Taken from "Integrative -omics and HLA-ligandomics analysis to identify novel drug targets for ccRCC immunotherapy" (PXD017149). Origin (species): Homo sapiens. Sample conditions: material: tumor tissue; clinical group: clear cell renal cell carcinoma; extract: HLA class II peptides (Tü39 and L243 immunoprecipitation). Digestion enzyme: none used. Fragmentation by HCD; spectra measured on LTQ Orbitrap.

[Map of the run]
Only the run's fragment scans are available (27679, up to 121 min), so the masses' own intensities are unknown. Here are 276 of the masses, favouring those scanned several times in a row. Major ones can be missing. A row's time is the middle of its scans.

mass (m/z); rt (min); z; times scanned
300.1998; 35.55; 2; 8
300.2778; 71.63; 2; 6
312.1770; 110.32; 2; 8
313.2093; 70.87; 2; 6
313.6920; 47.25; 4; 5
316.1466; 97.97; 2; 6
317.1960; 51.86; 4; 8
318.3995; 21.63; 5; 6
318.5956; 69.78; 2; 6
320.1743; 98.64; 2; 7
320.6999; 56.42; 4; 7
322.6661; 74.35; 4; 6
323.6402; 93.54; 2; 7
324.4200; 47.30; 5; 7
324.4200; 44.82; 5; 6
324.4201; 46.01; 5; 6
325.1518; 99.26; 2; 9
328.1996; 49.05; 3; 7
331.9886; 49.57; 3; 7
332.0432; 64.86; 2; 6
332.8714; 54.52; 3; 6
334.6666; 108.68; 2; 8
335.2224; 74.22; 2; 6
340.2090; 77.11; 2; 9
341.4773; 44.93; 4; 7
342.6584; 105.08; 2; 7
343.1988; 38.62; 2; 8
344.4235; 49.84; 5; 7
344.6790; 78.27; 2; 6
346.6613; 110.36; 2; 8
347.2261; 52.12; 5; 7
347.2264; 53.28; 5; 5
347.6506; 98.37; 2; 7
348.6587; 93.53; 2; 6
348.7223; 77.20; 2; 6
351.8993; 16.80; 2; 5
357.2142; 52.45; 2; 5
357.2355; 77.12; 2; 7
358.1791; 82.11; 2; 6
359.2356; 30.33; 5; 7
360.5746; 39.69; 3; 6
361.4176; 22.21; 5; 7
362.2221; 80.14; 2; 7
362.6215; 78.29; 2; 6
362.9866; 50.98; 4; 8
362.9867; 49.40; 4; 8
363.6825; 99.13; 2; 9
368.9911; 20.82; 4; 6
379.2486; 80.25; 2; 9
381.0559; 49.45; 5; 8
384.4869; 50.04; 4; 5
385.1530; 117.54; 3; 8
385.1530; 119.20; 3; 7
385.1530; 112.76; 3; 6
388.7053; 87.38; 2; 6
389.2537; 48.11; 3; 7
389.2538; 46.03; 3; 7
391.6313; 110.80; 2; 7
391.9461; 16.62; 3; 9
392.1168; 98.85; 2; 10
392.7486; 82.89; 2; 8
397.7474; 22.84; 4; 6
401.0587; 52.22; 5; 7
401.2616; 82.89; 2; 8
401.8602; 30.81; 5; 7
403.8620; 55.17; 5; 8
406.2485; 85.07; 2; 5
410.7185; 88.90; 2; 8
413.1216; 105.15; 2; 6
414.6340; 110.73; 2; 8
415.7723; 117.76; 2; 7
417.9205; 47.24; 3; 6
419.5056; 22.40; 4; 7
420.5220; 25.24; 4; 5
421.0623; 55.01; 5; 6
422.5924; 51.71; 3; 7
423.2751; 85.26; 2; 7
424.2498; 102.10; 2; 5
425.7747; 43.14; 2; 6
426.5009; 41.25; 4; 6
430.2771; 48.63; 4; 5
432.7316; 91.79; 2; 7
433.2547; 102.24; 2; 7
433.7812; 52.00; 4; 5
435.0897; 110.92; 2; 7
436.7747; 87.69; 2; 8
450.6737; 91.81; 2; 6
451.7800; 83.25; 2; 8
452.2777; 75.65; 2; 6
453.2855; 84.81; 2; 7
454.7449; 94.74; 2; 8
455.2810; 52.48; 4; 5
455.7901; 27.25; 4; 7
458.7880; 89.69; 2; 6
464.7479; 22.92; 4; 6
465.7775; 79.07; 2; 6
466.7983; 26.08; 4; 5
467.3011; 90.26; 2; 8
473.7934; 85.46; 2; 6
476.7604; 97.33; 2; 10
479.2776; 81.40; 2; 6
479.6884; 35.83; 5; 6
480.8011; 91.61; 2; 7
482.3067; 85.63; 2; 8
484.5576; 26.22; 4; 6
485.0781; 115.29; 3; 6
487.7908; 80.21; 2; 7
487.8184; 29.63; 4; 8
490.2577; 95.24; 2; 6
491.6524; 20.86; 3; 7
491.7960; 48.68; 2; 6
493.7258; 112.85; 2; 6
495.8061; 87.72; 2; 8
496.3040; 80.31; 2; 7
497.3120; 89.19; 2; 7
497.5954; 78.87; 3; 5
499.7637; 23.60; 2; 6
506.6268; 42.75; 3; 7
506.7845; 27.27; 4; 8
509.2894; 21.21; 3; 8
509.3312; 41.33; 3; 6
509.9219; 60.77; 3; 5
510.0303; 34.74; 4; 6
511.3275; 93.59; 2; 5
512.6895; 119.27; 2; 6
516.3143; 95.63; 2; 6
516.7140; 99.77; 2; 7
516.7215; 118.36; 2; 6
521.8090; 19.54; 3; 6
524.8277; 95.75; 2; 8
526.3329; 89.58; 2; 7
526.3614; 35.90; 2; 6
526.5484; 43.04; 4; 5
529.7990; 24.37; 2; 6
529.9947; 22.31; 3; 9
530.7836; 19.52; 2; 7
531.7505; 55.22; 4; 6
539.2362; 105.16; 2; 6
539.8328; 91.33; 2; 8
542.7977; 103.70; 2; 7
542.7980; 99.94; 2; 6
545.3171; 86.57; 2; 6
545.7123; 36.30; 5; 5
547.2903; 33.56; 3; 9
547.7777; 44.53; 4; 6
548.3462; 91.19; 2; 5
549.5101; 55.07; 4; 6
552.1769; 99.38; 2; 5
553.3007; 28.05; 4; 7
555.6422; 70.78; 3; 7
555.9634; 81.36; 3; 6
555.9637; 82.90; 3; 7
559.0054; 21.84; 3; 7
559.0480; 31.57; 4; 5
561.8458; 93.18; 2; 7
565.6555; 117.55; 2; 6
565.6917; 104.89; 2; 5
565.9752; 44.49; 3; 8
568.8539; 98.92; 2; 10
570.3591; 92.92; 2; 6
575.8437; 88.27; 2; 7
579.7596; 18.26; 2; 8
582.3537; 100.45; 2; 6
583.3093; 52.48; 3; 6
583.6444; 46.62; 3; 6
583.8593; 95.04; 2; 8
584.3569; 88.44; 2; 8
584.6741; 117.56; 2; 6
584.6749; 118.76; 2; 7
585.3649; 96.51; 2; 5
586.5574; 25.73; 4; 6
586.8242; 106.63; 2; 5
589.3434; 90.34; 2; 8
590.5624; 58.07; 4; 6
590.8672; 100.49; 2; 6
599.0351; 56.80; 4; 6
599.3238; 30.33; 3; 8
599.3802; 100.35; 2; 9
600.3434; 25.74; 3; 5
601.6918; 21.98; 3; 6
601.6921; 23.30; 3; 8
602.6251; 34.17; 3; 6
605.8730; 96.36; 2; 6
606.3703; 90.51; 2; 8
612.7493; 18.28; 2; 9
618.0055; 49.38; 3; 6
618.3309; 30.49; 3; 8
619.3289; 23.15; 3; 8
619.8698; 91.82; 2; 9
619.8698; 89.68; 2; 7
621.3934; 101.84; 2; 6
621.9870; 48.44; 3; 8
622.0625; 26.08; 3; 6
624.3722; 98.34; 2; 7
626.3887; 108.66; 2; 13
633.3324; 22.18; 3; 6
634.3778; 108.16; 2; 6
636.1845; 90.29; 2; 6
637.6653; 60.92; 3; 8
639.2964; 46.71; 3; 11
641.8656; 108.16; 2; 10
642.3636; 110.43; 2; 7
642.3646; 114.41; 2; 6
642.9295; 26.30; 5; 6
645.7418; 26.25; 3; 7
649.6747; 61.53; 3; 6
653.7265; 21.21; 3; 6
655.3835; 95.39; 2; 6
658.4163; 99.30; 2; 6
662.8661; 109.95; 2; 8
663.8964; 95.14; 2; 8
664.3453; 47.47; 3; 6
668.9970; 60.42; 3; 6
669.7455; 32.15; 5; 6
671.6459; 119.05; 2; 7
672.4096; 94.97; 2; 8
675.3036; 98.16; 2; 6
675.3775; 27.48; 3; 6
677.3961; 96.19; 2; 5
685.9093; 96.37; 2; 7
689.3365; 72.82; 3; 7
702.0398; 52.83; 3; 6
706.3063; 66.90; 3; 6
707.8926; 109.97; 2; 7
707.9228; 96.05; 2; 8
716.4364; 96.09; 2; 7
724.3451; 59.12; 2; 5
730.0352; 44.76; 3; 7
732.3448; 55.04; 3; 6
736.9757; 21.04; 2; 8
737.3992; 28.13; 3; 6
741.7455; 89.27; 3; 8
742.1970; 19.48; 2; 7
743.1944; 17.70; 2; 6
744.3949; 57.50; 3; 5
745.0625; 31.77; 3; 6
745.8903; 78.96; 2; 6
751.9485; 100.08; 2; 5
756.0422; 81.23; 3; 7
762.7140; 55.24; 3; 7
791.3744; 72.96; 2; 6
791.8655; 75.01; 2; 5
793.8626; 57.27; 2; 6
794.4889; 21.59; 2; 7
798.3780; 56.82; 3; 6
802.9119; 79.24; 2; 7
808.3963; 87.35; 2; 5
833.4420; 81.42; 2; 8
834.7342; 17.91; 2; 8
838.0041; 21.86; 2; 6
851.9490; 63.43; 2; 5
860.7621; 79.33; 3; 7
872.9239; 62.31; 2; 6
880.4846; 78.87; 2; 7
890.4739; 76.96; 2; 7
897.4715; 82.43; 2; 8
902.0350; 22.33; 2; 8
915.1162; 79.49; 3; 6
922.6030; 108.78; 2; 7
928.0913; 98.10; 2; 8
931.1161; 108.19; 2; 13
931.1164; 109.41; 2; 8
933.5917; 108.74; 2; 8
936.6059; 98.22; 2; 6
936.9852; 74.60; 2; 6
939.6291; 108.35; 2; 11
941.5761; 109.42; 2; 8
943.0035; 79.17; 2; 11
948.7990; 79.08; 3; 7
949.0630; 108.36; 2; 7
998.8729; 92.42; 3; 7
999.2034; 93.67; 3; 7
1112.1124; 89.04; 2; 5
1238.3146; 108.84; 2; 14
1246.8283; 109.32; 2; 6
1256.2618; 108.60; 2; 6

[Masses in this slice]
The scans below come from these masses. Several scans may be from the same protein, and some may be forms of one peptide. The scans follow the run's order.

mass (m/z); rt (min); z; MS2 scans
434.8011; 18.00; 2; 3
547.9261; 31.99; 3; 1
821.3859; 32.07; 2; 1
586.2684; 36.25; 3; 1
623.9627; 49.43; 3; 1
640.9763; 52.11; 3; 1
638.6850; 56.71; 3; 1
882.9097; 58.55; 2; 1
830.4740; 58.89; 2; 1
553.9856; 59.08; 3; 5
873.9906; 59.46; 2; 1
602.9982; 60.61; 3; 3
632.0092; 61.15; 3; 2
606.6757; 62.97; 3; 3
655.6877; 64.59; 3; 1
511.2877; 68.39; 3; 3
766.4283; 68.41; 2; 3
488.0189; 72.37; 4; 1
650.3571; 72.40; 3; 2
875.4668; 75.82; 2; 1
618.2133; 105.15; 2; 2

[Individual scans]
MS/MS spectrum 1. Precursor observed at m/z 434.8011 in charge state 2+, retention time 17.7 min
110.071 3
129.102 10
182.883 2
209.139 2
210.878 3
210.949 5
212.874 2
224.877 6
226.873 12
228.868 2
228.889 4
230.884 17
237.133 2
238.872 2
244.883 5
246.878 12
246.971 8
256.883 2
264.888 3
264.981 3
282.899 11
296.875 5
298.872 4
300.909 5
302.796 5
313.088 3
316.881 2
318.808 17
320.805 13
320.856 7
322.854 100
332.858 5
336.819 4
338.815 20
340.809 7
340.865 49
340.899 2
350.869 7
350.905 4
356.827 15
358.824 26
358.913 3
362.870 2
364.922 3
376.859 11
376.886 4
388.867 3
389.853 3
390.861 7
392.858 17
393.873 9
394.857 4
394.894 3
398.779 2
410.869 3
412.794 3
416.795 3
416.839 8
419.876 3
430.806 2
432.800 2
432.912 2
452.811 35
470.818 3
Rank 1: no reliable match

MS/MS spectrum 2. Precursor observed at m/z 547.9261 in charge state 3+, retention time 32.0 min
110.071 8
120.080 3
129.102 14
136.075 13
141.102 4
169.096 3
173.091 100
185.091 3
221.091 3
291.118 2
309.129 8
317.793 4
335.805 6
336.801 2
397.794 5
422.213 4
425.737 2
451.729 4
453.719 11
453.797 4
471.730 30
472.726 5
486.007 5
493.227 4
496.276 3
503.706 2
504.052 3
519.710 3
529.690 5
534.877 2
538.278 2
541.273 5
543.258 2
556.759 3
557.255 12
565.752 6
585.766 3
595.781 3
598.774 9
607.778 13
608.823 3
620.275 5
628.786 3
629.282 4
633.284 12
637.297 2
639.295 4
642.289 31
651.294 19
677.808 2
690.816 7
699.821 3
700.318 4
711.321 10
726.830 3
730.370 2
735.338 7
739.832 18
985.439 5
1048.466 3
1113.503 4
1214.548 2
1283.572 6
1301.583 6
Rank 1: NGHLYREDQTSPAPG (99%)
From: Phosphoinositide-3-kinase-interacting protein 1 (PIK3IP1, Q96FE7)
What each peak is:
m/z 173.091: y2
m/z 309.129: b3
m/z 422.213: b4
m/z 985.439: b8
m/z 493.227: b8++
m/z 1113.503: b9
m/z 557.255: b9++
m/z 1214.548: b10
m/z 607.778: b10++
m/z 1301.583: b11
m/z 651.294: b11++
m/z 699.821: b12++
m/z 735.338: b13++
m/z 291.118: b3-H2O
m/z 598.774: b10-H2O++
m/z 1283.572: b11-H2O
m/z 642.289: b11-H2O++
m/z 690.816: b12-H2O++
m/z 726.830: b13-NH3++
m/z 141.102: internal-PA-CO
m/z 169.096: internal-PA
m/z 185.091: internal-SP
m/z 110.071: Imm-H
m/z 136.075: Imm-Y
m/z 700.318: b12++ isotope

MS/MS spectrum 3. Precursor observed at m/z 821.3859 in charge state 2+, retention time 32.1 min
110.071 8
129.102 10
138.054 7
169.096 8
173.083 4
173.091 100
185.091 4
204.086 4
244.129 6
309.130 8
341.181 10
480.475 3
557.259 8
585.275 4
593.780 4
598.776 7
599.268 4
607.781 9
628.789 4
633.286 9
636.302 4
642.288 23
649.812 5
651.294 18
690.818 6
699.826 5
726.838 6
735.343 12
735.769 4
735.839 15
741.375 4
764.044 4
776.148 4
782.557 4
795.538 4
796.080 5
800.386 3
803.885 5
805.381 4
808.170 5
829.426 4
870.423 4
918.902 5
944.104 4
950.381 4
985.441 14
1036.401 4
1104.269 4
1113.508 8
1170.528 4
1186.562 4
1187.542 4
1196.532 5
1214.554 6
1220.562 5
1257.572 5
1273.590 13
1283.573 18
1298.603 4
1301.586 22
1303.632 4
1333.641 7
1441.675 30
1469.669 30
Same neutral mass as scan 2, in a different charge state and at about the same time. Shared peaks include scan 2's b9++, b10, b10++, b11, b11++, b12++, b13++ and y2.
Rank 1: NGHLYREDQTSPAPG (99%)
From: Phosphoinositide-3-kinase-interacting protein 1 (PIK3IP1, Q96FE7)
What each peak is:
m/z 173.091: y2
m/z 244.129: y3
m/z 341.181: y4
m/z 1220.562: y11
m/z 1333.641: y12
m/z 735.839: y13++
m/z 309.130: b3
m/z 585.275: b5
m/z 741.375: b6
m/z 870.423: b7
m/z 985.441: b8
m/z 1113.508: b9
m/z 557.259: b9++
m/z 1214.554: b10
m/z 607.781: b10++
m/z 1301.586: b11
m/z 651.294: b11++
m/z 699.826: b12++
m/z 1469.669: b13
m/z 735.343: b13++
m/z 1196.532: b10-H2O
m/z 598.776: b10-H2O++
m/z 599.268: b10-NH3++
m/z 1283.573: b11-H2O
m/z 642.288: b11-H2O++
m/z 690.818: b12-H2O++
m/z 726.838: b13-NH3++
m/z 1186.562: a10
m/z 1273.590: a11
m/z 1441.675: a13
m/z 169.096: internal-PA
m/z 185.091: internal-SP
m/z 110.071: Imm-H

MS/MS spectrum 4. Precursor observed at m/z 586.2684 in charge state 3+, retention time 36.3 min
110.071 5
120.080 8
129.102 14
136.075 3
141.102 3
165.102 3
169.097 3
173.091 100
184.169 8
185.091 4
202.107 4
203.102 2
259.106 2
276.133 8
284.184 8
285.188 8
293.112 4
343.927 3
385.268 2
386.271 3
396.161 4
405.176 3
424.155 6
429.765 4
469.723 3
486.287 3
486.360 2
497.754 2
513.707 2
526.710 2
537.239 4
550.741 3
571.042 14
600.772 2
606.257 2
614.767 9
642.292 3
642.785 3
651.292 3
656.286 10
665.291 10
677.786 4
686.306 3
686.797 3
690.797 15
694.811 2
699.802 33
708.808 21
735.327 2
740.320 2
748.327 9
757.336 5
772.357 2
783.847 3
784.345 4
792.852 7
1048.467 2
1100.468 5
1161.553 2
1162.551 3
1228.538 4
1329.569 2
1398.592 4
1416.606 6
Compared with scan 3, the neutral mass is about 115.03 Da heavier. The peaks in common include scan 3's y2. Shifted by that mass, divided by the ion's charge: that scan's b3 to 424.155 (b4 here), b8 to 1100.468 (b9 here), b9 to 1228.538 (b10 here), b9++ to 614.767 (b10++ here), b10 to 1329.569 (b11 here).
Rank 1: DNGHLYREDQTSPAPG (99%)
From: Phosphoinositide-3-kinase-interacting protein 1 (PIK3IP1, Q96FE7)
What each peak is:
m/z 173.091: y2
m/z 424.155: b4
m/z 537.239: b5
m/z 1100.468: b9
m/z 550.741: b9++
m/z 1228.538: b10
m/z 614.767: b10++
m/z 1329.569: b11
m/z 665.291: b11++
m/z 1416.606: b12
m/z 708.808: b12++
m/z 757.336: b13++
m/z 792.852: b14++
m/z 606.257: b10-NH3++
m/z 656.286: b11-H2O++
m/z 1398.592: b12-H2O
m/z 699.802: b12-H2O++
m/z 748.327: b13-H2O++
m/z 783.847: b14-H2O++
m/z 784.345: b14-NH3++
m/z 396.161: a4
m/z 141.102: internal-PA-CO
m/z 169.097: internal-PA
m/z 185.091: internal-SP
m/z 110.071: Imm-H
m/z 136.075: Imm-Y

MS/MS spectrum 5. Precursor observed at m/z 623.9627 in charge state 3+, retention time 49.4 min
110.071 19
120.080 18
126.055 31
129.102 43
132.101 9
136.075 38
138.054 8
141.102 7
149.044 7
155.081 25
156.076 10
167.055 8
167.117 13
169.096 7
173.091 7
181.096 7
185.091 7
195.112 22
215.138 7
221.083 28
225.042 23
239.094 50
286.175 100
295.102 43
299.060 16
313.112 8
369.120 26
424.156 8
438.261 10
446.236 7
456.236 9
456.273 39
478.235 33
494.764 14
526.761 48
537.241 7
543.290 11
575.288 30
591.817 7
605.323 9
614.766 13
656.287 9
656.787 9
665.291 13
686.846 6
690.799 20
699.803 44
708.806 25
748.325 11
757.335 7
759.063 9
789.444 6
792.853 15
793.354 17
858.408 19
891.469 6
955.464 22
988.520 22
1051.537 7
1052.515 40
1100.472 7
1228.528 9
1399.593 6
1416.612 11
Against scan 4, this peptide measures about 113.08 Da heavier. Recurring here: that scan's b9, b10, b10++, b11++, b12, b12++, b13++ and b14++. Shifted by that mass: that scan's y2 to 286.175 (y3 here).
Rank 1: DNGHLYREDQTSPAPGL (99%)
From: Phosphoinositide-3-kinase-interacting protein 1 (PIK3IP1, Q96FE7)
What each peak is:
m/z 132.101: y1
m/z 286.175: y3
m/z 424.156: b4
m/z 537.241: b5
m/z 1100.472: b9
m/z 1228.528: b10
m/z 614.766: b10++
m/z 665.291: b11++
m/z 1416.612: b12
m/z 708.806: b12++
m/z 757.335: b13++
m/z 792.853: b14++
m/z 656.287: b11-H2O++
m/z 1399.593: b12-NH3
m/z 699.803: b12-H2O++
m/z 748.325: b13-H2O++
m/z 110.071: Imm-H
m/z 136.075: Imm-Y
m/z 656.787: b11-H2O++ isotope
m/z 793.354: b14++ isotope

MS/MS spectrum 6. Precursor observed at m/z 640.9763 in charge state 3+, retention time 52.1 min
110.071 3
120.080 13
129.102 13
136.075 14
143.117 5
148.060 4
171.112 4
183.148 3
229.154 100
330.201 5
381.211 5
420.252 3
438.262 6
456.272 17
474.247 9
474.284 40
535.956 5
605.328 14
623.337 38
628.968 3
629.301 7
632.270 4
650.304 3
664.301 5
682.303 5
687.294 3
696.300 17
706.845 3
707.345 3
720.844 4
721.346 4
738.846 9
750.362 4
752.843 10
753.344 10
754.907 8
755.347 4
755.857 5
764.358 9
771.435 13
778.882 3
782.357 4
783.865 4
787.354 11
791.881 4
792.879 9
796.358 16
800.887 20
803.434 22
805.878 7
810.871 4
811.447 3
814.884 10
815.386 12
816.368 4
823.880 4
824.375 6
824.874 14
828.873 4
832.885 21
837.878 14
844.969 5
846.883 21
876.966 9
Rank 1: RRDSYYM[Oxidation]TSSQLSTPL (90%)
From: Immunoglobulin delta heavy chain (P0DOX3) (or a close relative)
What each peak is:
m/z 229.154: y2
m/z 330.201: y3
m/z 632.270: b10++
m/z 696.300: b11++
m/z 752.843: b12++
m/z 796.358: b13++
m/z 846.883: b14++
m/z 687.294: b11-H2O++
m/z 787.354: b13-H2O++
m/z 837.878: b14-H2O++
m/z 136.075: Imm-Y
m/z 753.344: b12++ isotope

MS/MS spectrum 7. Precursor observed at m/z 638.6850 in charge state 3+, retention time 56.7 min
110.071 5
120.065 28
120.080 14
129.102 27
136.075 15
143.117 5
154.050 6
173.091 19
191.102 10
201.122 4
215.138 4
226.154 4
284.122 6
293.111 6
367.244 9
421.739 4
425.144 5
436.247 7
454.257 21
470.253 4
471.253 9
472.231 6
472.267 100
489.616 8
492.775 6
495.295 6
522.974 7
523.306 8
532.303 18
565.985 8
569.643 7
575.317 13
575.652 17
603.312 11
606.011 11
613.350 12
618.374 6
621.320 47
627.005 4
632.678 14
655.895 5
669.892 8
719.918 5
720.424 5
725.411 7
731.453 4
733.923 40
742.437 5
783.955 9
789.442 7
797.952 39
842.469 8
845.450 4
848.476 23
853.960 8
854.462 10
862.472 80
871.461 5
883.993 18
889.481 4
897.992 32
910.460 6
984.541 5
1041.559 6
Rank 1: KDRIISEINRLQQEAT (99%)
From: EMILIN-1 (EMILIN1, Q9Y6C2)
What each peak is:
m/z 120.065: y1
m/z 191.102: y2
m/z 845.450: y7
m/z 842.469: b7
m/z 421.739: b7++
m/z 613.350: b10++
m/z 669.892: b11++
m/z 733.923: b12++
m/z 797.952: b13++
m/z 862.472: b14++
m/z 897.992: b15++
m/z 173.091: y2-H2O
m/z 725.411: b12-NH3++
m/z 789.442: b13-NH3++
m/z 853.960: b14-NH3++
m/z 889.481: b15-NH3++
m/z 632.678: p-H2O+++
m/z 854.462: b14-NH3++ isotope

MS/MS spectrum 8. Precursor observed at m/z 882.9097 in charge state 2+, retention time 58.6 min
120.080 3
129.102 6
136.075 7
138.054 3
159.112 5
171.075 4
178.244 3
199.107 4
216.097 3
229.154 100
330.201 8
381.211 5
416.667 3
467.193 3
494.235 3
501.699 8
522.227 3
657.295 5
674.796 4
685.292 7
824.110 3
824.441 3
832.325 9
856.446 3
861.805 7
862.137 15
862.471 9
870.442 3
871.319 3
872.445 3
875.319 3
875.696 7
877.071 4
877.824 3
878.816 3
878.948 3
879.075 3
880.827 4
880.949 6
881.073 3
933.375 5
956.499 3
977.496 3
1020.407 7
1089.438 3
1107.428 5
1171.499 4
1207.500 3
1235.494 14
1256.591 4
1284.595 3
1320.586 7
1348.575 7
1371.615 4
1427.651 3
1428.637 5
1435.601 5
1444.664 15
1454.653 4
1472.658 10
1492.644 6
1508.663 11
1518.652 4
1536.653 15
Against scan 6, this peptide measures about 156.10 Da lighter. Shared peaks include that scan's y2 and y3. Moved by the same mass, divided by the ion's charge: that scan's b12++ to 674.796 (b11++ here).
Rank 1: RDSYYM[Oxidation]TSSQLSTPL (99%)
From: Immunoglobulin delta heavy chain (P0DOX3) (or a close relative)
What each peak is:
m/z 229.154: y2
m/z 330.201: y3
m/z 522.227: b4
m/z 685.292: b5
m/z 832.325: b6
m/z 933.375: b7
m/z 467.193: b7++
m/z 1020.407: b8
m/z 1107.428: b9
m/z 1235.494: b10
m/z 1348.575: b11
m/z 674.796: b11++
m/z 1435.601: b12
m/z 1536.653: b13
m/z 501.699: b8-H2O++
m/z 1089.438: b9-H2O
m/z 1171.499: b10-CH4SO
m/z 1371.615: b12-CH4SO
m/z 1472.658: b13-CH4SO
m/z 1518.652: b13-H2O
m/z 494.235: a4
m/z 657.295: a5
m/z 1207.500: a10
m/z 1320.586: a11
m/z 1508.663: a13
m/z 199.107: internal-TP
m/z 216.097: internal-SQ
m/z 136.075: Imm-Y

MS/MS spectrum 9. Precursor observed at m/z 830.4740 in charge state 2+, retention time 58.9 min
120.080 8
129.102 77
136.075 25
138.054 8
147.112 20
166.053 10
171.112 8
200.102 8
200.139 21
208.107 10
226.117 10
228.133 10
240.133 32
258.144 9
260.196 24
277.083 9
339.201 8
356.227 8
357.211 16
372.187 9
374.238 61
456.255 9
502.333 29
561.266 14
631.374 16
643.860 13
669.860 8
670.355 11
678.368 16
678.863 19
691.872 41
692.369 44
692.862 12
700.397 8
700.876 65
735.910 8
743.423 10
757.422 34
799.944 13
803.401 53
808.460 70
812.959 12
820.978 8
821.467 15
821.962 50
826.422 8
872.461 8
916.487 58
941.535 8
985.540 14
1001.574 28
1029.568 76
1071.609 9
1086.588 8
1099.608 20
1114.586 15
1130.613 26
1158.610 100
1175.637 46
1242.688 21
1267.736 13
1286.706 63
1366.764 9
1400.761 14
Rank 1: TPTRFAEIIEKNLK (99%)
From: Cytosol aminopeptidase (LAP3, P28838)
What each peak is:
m/z 147.112: y1
m/z 260.196: y2
m/z 374.238: y3
m/z 502.333: y4
m/z 631.374: y5
m/z 456.255: b4
m/z 803.401: b7
m/z 916.487: b8
m/z 1029.568: b9
m/z 1158.610: b10
m/z 1286.706: b11
m/z 643.860: b11++
m/z 700.876: b12++
m/z 757.422: b13++
m/z 129.102: y1-H2O
m/z 356.227: y3-H2O
m/z 357.211: y3-NH3
m/z 691.872: b12-H2O++
m/z 692.369: b12-NH3++
m/z 171.112: a2
m/z 1001.574: a9
m/z 1130.613: a10
m/z 821.467: p-H2O++
m/z 821.962: p-NH3++
m/z 200.139: internal-NL-CO
m/z 228.133: internal-NL
m/z 240.133: internal-EK-H2O
m/z 258.144: internal-EK
m/z 372.187: internal-EKN
m/z 120.080: Imm-F

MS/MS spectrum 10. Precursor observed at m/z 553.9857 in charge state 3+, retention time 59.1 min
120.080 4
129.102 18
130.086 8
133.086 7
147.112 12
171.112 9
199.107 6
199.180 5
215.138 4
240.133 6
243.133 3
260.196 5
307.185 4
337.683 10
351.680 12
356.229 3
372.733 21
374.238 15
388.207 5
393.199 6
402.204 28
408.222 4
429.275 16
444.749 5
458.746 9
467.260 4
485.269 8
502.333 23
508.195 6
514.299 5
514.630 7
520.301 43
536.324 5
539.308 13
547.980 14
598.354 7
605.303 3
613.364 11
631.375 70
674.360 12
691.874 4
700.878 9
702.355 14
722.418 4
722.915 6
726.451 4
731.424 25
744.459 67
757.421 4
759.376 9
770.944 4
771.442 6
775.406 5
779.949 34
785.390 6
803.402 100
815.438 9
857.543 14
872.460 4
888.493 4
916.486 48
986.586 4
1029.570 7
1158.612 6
The same neutral mass as scan 9, in a different charge state and at about the same time. The peaks in common include scan 9's b10, b12++, b13++, y1, y2, y3, y4 and y5.
Rank 1: TPTRFAEIIEKNLK (99%)
From: Cytosol aminopeptidase (LAP3, P28838)
What each peak is:
m/z 147.112: y1
m/z 260.196: y2
m/z 374.238: y3
m/z 502.333: y4
m/z 631.375: y5
m/z 744.459: y6
m/z 372.733: y6++
m/z 857.543: y7
m/z 429.275: y7++
m/z 986.586: y8
m/z 731.424: y12++
m/z 779.949: y13++
m/z 520.301: y13+++
m/z 199.107: b2
m/z 674.360: b6
m/z 337.683: b6++
m/z 803.402: b7
m/z 402.204: b7++
m/z 916.486: b8
m/z 458.746: b8++
m/z 1029.570: b9
m/z 1158.612: b10
m/z 700.878: b12++
m/z 757.421: b13++
m/z 129.102: y1-H2O
m/z 130.086: y1-NH3
m/z 356.229: y3-H2O
m/z 613.364: y5-H2O
m/z 307.185: y5-H2O++
m/z 726.451: y6-H2O
m/z 722.418: y12-H2O++
m/z 722.915: y12-NH3++
m/z 770.944: y13-H2O++
m/z 771.442: y13-NH3++
m/z 785.390: b7-H2O
m/z 393.199: b7-H2O++
m/z 691.874: b12-H2O++
m/z 171.112: a2
m/z 775.406: a7
m/z 888.493: a8
m/z 547.980: p-H2O+++
m/z 215.138: internal-EI-CO
m/z 243.133: internal-EI
m/z 485.269: internal-IEKN
m/z 702.355: internal-PTRFAE
m/z 120.080: Imm-F

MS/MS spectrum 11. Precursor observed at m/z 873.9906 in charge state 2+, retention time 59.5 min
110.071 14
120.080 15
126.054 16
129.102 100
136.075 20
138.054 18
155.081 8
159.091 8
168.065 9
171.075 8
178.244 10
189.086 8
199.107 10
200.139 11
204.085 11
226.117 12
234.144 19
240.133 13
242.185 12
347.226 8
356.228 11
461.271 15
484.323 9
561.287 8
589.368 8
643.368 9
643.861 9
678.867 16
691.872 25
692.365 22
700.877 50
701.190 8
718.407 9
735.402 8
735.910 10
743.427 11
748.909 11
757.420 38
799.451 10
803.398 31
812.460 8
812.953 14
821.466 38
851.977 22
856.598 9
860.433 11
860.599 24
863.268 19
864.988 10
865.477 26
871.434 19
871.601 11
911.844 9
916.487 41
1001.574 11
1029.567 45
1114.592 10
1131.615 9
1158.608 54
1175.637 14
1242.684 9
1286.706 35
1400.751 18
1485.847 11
Relative to scan 10, the neutral mass is about 87.03 Da heavier. Shared peaks include that scan's b2, b7, b8, b9, b10, b12++ and b13++. Shifted by that mass: scan 10's y1 to 234.144 (y2 here), y2 to 347.226 (y3 here), y3 to 461.271 (y4 here), y4 to 589.368 (y5 here), y5 to 718.407 (y6 here).
Rank 1: TPTRFAEIIEKNLKS (99%)
From: Cytosol aminopeptidase (LAP3, P28838)
What each peak is:
m/z 234.144: y2
m/z 347.226: y3
m/z 461.271: y4
m/z 589.368: y5
m/z 718.407: y6
m/z 199.107: b2
m/z 803.398: b7
m/z 916.487: b8
m/z 1029.567: b9
m/z 1158.608: b10
m/z 1286.706: b11
m/z 643.861: b11++
m/z 1400.751: b12
m/z 700.877: b12++
m/z 757.420: b13++
m/z 821.466: b14++
m/z 691.872: b12-H2O++
m/z 692.365: b12-NH3++
m/z 748.909: b13-NH3++
m/z 812.460: b14-H2O++
m/z 812.953: b14-NH3++
m/z 1001.574: a9
m/z 864.988: p-H2O++
m/z 865.477: p-NH3++
m/z 242.185: internal-LK
m/z 356.228: internal-KNL
m/z 484.323: internal-KNLK
m/z 120.080: Imm-F

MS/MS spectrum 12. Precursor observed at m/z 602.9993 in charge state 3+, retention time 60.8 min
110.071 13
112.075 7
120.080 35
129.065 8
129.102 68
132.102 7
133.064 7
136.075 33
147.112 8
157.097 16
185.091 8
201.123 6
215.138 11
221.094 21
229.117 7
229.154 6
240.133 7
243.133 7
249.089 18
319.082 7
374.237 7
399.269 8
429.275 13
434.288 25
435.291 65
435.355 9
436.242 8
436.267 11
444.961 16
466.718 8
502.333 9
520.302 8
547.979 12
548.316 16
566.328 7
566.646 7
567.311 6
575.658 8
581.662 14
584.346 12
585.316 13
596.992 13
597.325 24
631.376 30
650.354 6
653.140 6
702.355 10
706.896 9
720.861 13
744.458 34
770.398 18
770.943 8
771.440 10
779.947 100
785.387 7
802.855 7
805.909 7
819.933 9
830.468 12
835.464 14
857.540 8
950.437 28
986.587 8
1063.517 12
Relative to scan 10, the neutral mass is about 147.04 Da heavier. Shared peaks include scan 10's y3, y4, y5, y6, y7, y7++, y8 and y13++. Moved by the same mass: that scan's b7 to 950.437 (b8 here), b8 to 1063.517 (b9 here).
Rank 1: M[Oxidation]TPTRFAEIIEKNLK (99%)
From: Cytosol aminopeptidase (LAP3, P28838)
What each peak is:
m/z 147.112: y1
m/z 374.237: y3
m/z 502.333: y4
m/z 631.376: y5
m/z 744.458: y6
m/z 857.540: y7
m/z 429.275: y7++
m/z 986.587: y8
m/z 779.947: y13++
m/z 830.468: y14++
m/z 249.089: b2
m/z 950.437: b8
m/z 1063.517: b9
m/z 129.102: y1-H2O
m/z 520.302: y9-H2O++
m/z 770.943: y13-H2O++
m/z 771.440: y13-NH3++
m/z 185.091: b2-CH4SO
m/z 466.718: b8-H2O++
m/z 221.094: a2
m/z 581.662: p-CH4SO+++
m/z 596.992: p-H2O+++
m/z 597.325: p-NH3+++
m/z 215.138: internal-EI-CO
m/z 243.133: internal-EI
m/z 702.355: internal-PTRFAE
m/z 120.080: Imm-F

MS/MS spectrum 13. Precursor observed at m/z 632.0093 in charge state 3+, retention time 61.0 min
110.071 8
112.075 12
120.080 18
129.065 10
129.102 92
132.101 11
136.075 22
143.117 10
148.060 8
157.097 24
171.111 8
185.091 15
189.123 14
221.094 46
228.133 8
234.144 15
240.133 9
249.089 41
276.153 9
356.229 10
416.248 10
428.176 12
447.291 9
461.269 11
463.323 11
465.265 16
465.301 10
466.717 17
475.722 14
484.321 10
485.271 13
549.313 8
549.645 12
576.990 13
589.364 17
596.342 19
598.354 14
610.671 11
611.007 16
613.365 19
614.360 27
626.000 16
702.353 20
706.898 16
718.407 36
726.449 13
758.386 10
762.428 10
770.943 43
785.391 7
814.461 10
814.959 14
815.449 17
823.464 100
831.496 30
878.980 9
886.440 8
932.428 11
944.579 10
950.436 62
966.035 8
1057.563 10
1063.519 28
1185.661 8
Relative to scan 12, the neutral mass is about 87.03 Da heavier. The peaks in common include that scan's b2, b8 and b9. Shifted by that mass: that scan's y1 to 234.144 (y2 here), y3 to 461.269 (y4 here), y4 to 589.364 (y5 here), y5 to 718.407 (y6 here), y6 to 831.496 (y7 here).
Rank 1: M[Oxidation]TPTRFAEIIEKNLKS (90%)
From: Cytosol aminopeptidase (LAP3, P28838)
What each peak is:
m/z 234.144: y2
m/z 461.269: y4
m/z 589.364: y5
m/z 718.407: y6
m/z 831.496: y7
m/z 416.248: y7++
m/z 944.579: y8
m/z 823.464: y14++
m/z 549.313: y14+++
m/z 249.089: b2
m/z 950.436: b8
m/z 475.722: b8++
m/z 1063.519: b9
m/z 814.461: y7-NH3
m/z 185.091: b2-CH4SO
m/z 886.440: b8-CH4SO
m/z 932.428: b8-H2O
m/z 466.717: b8-H2O++
m/z 221.094: a2
m/z 610.671: p-CH4SO+++
m/z 626.000: p-H2O+++
m/z 228.133: internal-NL
m/z 356.229: internal-KNL
m/z 484.321: internal-KNLK
m/z 485.271: internal-IEKN
m/z 702.353: internal-PTRFAE
m/z 120.080: Imm-F
m/z 549.645: y14+++ isotope
m/z 611.007: p-CH4SO+++ isotope

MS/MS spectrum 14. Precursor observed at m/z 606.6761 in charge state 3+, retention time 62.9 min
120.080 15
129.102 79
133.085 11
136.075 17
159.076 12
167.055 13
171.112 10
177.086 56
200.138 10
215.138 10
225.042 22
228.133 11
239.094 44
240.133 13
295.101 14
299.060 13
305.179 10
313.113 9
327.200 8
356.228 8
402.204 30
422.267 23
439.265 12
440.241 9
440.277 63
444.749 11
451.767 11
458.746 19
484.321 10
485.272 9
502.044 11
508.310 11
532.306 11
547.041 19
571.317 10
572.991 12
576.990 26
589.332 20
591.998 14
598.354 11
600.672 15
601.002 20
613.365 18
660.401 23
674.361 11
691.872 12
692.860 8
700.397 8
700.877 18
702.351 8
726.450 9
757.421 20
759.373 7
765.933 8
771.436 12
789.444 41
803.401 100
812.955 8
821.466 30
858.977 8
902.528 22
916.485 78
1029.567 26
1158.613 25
Against scan 11, the neutral mass is about 71.04 Da heavier. The peaks in common include scan 11's b7, b8, b9, b10, b12++, b13++ and b14++. Moved by the same mass: scan 11's y2 to 305.179 (y3 here), y4 to 532.306 (y5 here), y5 to 660.401 (y6 here), y6 to 789.444 (y7 here).
Rank 1: TPTRFAEIIEKNLKSA (99%)
From: Cytosol aminopeptidase (LAP3, P28838)
What each peak is:
m/z 177.086: y2
m/z 305.179: y3
m/z 532.306: y5
m/z 660.401: y6
m/z 789.444: y7
m/z 902.528: y8
m/z 451.767: y8++
m/z 508.310: y9++
m/z 858.977: y15++
m/z 572.991: y15+++
m/z 674.361: b6
m/z 803.401: b7
m/z 402.204: b7++
m/z 916.485: b8
m/z 458.746: b8++
m/z 1029.567: b9
m/z 1158.613: b10
m/z 700.877: b12++
m/z 757.421: b13++
m/z 821.466: b14++
m/z 159.076: y2-H2O
m/z 771.436: y7-H2O
m/z 691.872: b12-H2O++
m/z 812.955: b14-NH3++
m/z 171.112: a2
m/z 600.672: p-H2O+++
m/z 601.002: p-NH3+++
m/z 200.138: internal-NL-CO
m/z 228.133: internal-NL
m/z 356.228: internal-KNL
m/z 484.321: internal-KNLK
m/z 485.272: internal-IEKN
m/z 702.351: internal-PTRFAE
m/z 120.080: Imm-F

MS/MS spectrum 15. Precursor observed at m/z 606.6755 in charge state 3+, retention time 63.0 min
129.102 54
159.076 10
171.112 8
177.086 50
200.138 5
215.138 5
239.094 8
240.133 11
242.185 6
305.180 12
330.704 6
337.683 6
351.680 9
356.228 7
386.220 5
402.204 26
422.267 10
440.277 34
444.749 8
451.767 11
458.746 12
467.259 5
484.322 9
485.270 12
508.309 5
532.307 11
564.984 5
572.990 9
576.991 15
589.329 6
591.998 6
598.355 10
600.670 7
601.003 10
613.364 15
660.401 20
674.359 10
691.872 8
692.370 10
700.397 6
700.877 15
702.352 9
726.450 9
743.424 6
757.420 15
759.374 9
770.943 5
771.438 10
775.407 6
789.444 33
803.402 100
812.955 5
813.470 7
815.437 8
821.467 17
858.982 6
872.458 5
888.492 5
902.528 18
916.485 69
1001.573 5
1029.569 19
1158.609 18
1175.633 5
The same precursor as scan 14 and at about the same time. The peaks in common include that scan's y5, y6, y7, y8, y8++, y9++, y15++ and y15+++.
Rank 1: TPTRFAEIIEKNLKSA (99%)
From: Cytosol aminopeptidase (LAP3, P28838)
What each peak is:
m/z 177.086: y2
m/z 305.180: y3
m/z 532.307: y5
m/z 660.401: y6
m/z 330.704: y6++
m/z 789.444: y7
m/z 902.528: y8
m/z 451.767: y8++
m/z 508.309: y9++
m/z 858.982: y15++
m/z 572.990: y15+++
m/z 674.359: b6
m/z 337.683: b6++
m/z 803.402: b7
m/z 402.204: b7++
m/z 916.485: b8
m/z 458.746: b8++
m/z 1029.569: b9
m/z 1158.609: b10
m/z 700.877: b12++
m/z 757.420: b13++
m/z 821.467: b14++
m/z 159.076: y2-H2O
m/z 771.438: y7-H2O
m/z 386.220: y7-H2O++
m/z 691.872: b12-H2O++
m/z 692.370: b12-NH3++
m/z 812.955: b14-NH3++
m/z 171.112: a2
m/z 775.407: a7
m/z 888.492: a8
m/z 1001.573: a9
m/z 600.670: p-H2O+++
m/z 601.003: p-NH3+++
m/z 242.185: internal-LK
m/z 356.228: internal-KNL
m/z 484.322: internal-KNLK
m/z 485.270: internal-IEKN
m/z 702.352: internal-PTRFAE

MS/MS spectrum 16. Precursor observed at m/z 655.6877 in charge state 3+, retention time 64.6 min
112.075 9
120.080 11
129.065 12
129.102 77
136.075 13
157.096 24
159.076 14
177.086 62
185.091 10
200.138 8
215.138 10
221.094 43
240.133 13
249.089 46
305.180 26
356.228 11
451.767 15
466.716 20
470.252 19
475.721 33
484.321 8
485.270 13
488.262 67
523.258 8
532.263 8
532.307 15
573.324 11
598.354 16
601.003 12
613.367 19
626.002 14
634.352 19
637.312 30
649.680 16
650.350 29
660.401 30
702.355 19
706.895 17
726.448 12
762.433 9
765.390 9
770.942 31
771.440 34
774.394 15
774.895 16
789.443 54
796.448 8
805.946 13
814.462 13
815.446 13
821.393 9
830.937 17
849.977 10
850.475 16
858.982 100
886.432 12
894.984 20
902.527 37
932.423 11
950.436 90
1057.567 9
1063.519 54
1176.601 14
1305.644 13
Relative to scan 13, this peptide measures about 71.04 Da heavier. Shared peaks include that scan's b2, b8, b8++ and b9. Shifted by that mass: that scan's y2 to 305.180 (y3 here), y4 to 532.307 (y5 here), y5 to 660.401 (y6 here), y6 to 789.443 (y7 here), y7 to 902.527 (y8 here).
Rank 1: M[Oxidation]TPTRFAEIIEKNLKSA (99%)
From: Cytosol aminopeptidase (LAP3, P28838)
What each peak is:
m/z 177.086: y2
m/z 305.180: y3
m/z 532.307: y5
m/z 660.401: y6
m/z 789.443: y7
m/z 902.527: y8
m/z 451.767: y8++
m/z 858.982: y15++
m/z 249.089: b2
m/z 821.393: b7
m/z 950.436: b8
m/z 475.721: b8++
m/z 1063.519: b9
m/z 532.263: b9++
m/z 1176.601: b10
m/z 1305.644: b11
m/z 774.394: b13++
m/z 830.937: b14++
m/z 894.984: b15++
m/z 159.076: y2-H2O
m/z 771.440: y7-H2O
m/z 849.977: y15-H2O++
m/z 850.475: y15-NH3++
m/z 185.091: b2-CH4SO
m/z 886.432: b8-CH4SO
m/z 932.423: b8-H2O
m/z 466.716: b8-H2O++
m/z 523.258: b9-H2O++
m/z 765.390: b13-H2O++
m/z 221.094: a2
m/z 634.352: p-CH4SO+++
m/z 649.680: p-H2O+++
m/z 356.228: internal-KNL
m/z 484.321: internal-KNLK
m/z 485.270: internal-IEKN
m/z 702.355: internal-PTRFAE
m/z 120.080: Imm-F
m/z 774.895: b13++ isotope

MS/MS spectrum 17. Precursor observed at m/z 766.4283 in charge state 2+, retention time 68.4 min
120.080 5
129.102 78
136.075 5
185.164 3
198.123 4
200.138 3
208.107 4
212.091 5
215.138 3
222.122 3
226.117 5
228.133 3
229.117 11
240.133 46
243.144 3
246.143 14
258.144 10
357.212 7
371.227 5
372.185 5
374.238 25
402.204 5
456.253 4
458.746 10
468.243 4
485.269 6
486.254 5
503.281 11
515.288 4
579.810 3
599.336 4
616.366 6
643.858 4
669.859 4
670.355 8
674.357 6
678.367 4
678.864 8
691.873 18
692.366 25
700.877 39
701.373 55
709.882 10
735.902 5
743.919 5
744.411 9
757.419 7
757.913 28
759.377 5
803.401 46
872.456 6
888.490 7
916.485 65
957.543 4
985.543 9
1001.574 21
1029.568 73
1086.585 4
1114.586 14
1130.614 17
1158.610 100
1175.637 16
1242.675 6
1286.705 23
Compared with scan 9, this peptide measures about 128.09 Da lighter. Shared peaks include that scan's b4, b7, b8, b9, b10, b11, b11++ and b12++. Moved by the same mass: that scan's y3 to 246.143 (y2 here), y4 to 374.238 (y3 here), y5 to 503.281 (y4 here).
Rank 1: TPTRFAEIIEKNL (99%)
From: Cytosol aminopeptidase (LAP3, P28838)
What each peak is:
m/z 246.143: y2
m/z 374.238: y3
m/z 503.281: y4
m/z 616.366: y5
m/z 456.253: b4
m/z 674.357: b6
m/z 803.401: b7
m/z 402.204: b7++
m/z 916.485: b8
m/z 458.746: b8++
m/z 1029.568: b9
m/z 515.288: b9++
m/z 1158.610: b10
m/z 579.810: b10++
m/z 1286.705: b11
m/z 643.858: b11++
m/z 700.877: b12++
m/z 228.133: y2-H2O
m/z 229.117: y2-NH3
m/z 357.212: y3-NH3
m/z 485.269: y4-H2O
m/z 486.254: y4-NH3
m/z 599.336: y5-NH3
m/z 691.873: b12-H2O++
m/z 692.366: b12-NH3++
m/z 888.490: a8
m/z 1001.574: a9
m/z 1130.614: a10
m/z 757.419: p-H2O++
m/z 757.913: p-NH3++
m/z 240.133: internal-EK-H2O
m/z 243.144: internal-KN
m/z 258.144: internal-EK
m/z 371.227: internal-IEK
m/z 372.185: internal-EKN
m/z 120.080: Imm-F
m/z 701.373: b12++ isotope

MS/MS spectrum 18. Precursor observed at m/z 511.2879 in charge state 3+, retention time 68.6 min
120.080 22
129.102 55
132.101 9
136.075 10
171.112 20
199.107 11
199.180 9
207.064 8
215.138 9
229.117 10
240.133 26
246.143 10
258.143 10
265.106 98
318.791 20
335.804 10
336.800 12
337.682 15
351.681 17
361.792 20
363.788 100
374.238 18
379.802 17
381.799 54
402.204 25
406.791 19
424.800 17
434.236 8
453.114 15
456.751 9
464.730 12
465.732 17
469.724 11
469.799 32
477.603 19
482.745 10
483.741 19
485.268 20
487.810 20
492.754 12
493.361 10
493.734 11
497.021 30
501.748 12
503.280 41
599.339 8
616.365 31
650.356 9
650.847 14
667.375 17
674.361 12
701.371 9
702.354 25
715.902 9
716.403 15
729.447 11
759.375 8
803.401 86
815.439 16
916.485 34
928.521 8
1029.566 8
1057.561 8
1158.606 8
The same neutral mass as scan 17, at another charge and at about the same time. The peaks in common include that scan's b7++, b8, b9, b10, y2, y3, y4 and y5.
Rank 1: TPTRFAEIIEKNL (99%)
From: Cytosol aminopeptidase (LAP3, P28838)
What each peak is:
m/z 132.101: y1
m/z 246.143: y2
m/z 374.238: y3
m/z 503.280: y4
m/z 616.365: y5
m/z 729.447: y6
m/z 667.375: y11++
m/z 715.902: y12++
m/z 477.603: y12+++
m/z 199.107: b2
m/z 674.361: b6
m/z 337.682: b6++
m/z 803.401: b7
m/z 402.204: b7++
m/z 916.485: b8
m/z 1029.566: b9
m/z 1158.606: b10
m/z 229.117: y2-NH3
m/z 485.268: y4-H2O
m/z 599.339: y5-NH3
m/z 456.751: y8-NH3++
m/z 171.112: a2
m/z 702.354: internal-PTRFAE
m/z 120.080: Imm-F
m/z 716.403: y12++ isotope

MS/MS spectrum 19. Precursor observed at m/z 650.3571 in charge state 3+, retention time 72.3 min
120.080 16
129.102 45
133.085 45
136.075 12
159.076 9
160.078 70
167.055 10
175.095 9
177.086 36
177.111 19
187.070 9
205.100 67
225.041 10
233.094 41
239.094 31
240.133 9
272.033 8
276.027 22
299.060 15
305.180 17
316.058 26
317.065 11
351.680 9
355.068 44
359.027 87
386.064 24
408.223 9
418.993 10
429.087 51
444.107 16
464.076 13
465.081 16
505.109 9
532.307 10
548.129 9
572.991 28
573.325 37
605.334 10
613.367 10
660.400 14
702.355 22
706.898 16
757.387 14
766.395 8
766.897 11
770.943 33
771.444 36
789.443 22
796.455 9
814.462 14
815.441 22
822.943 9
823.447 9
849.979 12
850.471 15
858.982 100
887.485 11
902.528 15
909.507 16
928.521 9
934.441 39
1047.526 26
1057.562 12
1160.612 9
Against scan 16, the neutral mass is about 15.99 Da lighter. Recurring here: that scan's y2, y3, y5, y6, y7, y8 and y15++. Moved by the same mass, divided by the ion's charge: scan 16's b2 to 233.094, b8 to 934.441, b9 to 1047.526, b10 to 1160.612, b13++ to 766.395.
Rank 1: MTPTRFAEIIEKNLKSA (99%)
From: Cytosol aminopeptidase (LAP3, P28838)
What each peak is:
m/z 177.086: y2
m/z 305.180: y3
m/z 532.307: y5
m/z 660.400: y6
m/z 789.443: y7
m/z 902.528: y8
m/z 858.982: y15++
m/z 572.991: y15+++
m/z 909.507: y16++
m/z 233.094: b2
m/z 934.441: b8
m/z 1047.526: b9
m/z 1160.612: b10
m/z 766.395: b13++
m/z 822.943: b14++
m/z 159.076: y2-H2O
m/z 849.979: y15-H2O++
m/z 850.471: y15-NH3++
m/z 757.387: b13-H2O++
m/z 205.100: a2
m/z 702.355: internal-PTRFAE
m/z 120.080: Imm-F
m/z 573.325: y15+++ isotope
m/z 766.897: b13++ isotope
m/z 823.447: b14++ isotope

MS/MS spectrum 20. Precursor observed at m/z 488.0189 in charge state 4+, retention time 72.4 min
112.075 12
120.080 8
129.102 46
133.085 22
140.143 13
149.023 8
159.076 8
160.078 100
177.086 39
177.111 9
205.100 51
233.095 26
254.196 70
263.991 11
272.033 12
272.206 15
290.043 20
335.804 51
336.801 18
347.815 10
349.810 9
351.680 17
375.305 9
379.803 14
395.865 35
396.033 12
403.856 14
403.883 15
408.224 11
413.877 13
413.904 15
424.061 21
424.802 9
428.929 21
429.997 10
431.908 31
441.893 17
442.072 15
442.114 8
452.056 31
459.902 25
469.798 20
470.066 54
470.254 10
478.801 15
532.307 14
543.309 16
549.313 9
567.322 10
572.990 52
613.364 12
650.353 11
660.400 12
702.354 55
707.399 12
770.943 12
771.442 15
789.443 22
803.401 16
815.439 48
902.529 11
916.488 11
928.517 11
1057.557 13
Same neutral mass as scan 19, at another charge and at about the same time. The peaks in common include scan 19's b2, y2, y5, y6, y7, y8 and y15+++.
Rank 1: MTPTRFAEIIEKNLKSA (90%)
From: Cytosol aminopeptidase (LAP3, P28838)
What each peak is:
m/z 177.086: y2
m/z 532.307: y5
m/z 660.400: y6
m/z 789.443: y7
m/z 902.529: y8
m/z 572.990: y15+++
m/z 429.997: y15++++
m/z 233.095: b2
m/z 159.076: y2-H2O
m/z 205.100: a2
m/z 650.353: p+++
m/z 120.080: Imm-F

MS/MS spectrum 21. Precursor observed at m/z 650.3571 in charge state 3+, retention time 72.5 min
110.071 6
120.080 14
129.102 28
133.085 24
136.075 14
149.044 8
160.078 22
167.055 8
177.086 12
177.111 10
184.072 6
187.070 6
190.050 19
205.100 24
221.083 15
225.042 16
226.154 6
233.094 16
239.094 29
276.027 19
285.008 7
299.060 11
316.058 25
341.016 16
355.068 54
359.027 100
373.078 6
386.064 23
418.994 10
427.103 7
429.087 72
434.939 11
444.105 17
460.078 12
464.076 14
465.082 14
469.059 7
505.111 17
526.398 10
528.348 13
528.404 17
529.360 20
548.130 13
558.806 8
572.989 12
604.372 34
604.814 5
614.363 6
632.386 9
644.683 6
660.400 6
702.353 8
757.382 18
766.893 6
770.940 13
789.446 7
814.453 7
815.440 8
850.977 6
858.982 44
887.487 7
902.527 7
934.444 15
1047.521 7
The same precursor as scan 19 and at about the same time. Shared peaks include scan 19's b8, b9, y2, y6, y7, y8, y15++ and y15+++.
Rank 1: MTPTRFAEIIEKNLKSA (90%)
From: Cytosol aminopeptidase (LAP3, P28838)
What each peak is:
m/z 177.086: y2
m/z 660.400: y6
m/z 789.446: y7
m/z 902.527: y8
m/z 858.982: y15++
m/z 572.989: y15+++
m/z 233.094: b2
m/z 934.444: b8
m/z 1047.521: b9
m/z 205.100: a2
m/z 644.683: p-NH3+++
m/z 120.080: Imm-F

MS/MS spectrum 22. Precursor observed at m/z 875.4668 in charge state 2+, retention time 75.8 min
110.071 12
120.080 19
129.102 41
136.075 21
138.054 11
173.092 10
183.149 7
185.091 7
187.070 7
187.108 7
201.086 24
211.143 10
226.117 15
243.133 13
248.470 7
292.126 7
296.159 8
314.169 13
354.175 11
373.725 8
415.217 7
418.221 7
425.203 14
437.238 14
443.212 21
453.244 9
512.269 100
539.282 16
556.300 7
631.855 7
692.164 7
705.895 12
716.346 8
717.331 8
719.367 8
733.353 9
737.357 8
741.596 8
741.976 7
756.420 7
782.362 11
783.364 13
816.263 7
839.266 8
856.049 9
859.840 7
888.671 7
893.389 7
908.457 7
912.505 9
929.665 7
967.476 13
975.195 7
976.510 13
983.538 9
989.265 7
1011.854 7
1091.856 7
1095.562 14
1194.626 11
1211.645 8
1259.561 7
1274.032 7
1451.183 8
Rank 1: EALELVKEAIDKAGYT (99%)
From: Gamma-enolase (ENO2, P09104)
What each peak is:
m/z 539.282: y5
m/z 967.476: y9
m/z 1095.562: y10
m/z 1194.626: y11
m/z 201.086: b2
m/z 314.169: b3
m/z 443.212: b4
m/z 556.300: b5
m/z 912.505: b8
m/z 983.538: b9
m/z 1211.645: b11
m/z 705.895: b13++
m/z 296.159: b3-H2O
m/z 425.203: b4-H2O
m/z 173.092: a2
m/z 415.217: a4
m/z 292.126: internal-AGY
m/z 136.075: Imm-Y

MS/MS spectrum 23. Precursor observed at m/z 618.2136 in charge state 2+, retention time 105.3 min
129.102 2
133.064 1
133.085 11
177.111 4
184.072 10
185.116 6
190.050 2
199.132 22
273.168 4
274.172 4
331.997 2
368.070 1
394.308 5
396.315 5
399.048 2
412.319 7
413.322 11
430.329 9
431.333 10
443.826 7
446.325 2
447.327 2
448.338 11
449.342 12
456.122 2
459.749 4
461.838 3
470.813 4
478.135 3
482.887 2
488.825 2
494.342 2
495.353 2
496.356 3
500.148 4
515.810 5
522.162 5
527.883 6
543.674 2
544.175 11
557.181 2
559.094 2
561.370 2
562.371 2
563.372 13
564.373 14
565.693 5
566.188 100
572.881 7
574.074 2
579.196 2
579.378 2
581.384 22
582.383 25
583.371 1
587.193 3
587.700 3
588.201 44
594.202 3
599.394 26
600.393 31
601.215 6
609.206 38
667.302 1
Rank 1: no confident match

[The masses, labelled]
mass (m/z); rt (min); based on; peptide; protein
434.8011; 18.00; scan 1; unknown; -
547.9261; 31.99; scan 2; NGHLYREDQTSPAPG; PIK3IP1
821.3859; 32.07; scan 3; NGHLYREDQTSPAPG; PIK3IP1
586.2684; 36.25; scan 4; DNGHLYREDQTSPAPG; PIK3IP1
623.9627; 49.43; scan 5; DNGHLYREDQTSPAPGL; PIK3IP1
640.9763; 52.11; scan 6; RRDSYYM[Oxidation]TSSQLSTPL; Immunoglobulin delta heavy chain (P0DOX3) (or a close relative)
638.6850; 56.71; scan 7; KDRIISEINRLQQEAT; EMILIN1
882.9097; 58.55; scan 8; RDSYYM[Oxidation]TSSQLSTPL; Immunoglobulin delta heavy chain (P0DOX3) (or a close relative)
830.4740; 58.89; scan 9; TPTRFAEIIEKNLK; LAP3
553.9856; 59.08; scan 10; TPTRFAEIIEKNLK; LAP3
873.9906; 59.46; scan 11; TPTRFAEIIEKNLKS; LAP3
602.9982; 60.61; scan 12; M[Oxidation]TPTRFAEIIEKNLK; LAP3
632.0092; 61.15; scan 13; M[Oxidation]TPTRFAEIIEKNLKS; LAP3
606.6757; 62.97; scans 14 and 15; TPTRFAEIIEKNLKSA; LAP3
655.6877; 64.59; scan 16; M[Oxidation]TPTRFAEIIEKNLKSA; LAP3
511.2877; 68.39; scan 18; TPTRFAEIIEKNL; LAP3
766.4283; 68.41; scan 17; TPTRFAEIIEKNL; LAP3
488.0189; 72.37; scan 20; MTPTRFAEIIEKNLKSA; LAP3
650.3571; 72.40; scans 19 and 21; MTPTRFAEIIEKNLKSA; LAP3
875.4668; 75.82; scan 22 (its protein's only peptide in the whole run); EALELVKEAIDKAGYT; ENO2 (rests on one peptide)
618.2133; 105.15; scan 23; unknown; -

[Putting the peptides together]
- Scans 2, 3, 4 and 5: 3 peptides of Phosphoinositide-3-kinase-interacting protein 1 (PIK3IP1, Q96FE7). These scans cover residues 28-44 of its 263 residues.
- Scans 6 and 8: 2 peptides of Immunoglobulin delta heavy chain (P0DOX3). These scans cover residues 188-203 of its 512 residues. Each could also come from a close relative.
- Scans 9, 10, 11, 12, 13, 14, 15, 16, 17, 18, 19, 20 and 21: 7 peptides of Cytosol aminopeptidase (LAP3, P28838). These scans cover residues 210-226 of its 519 residues.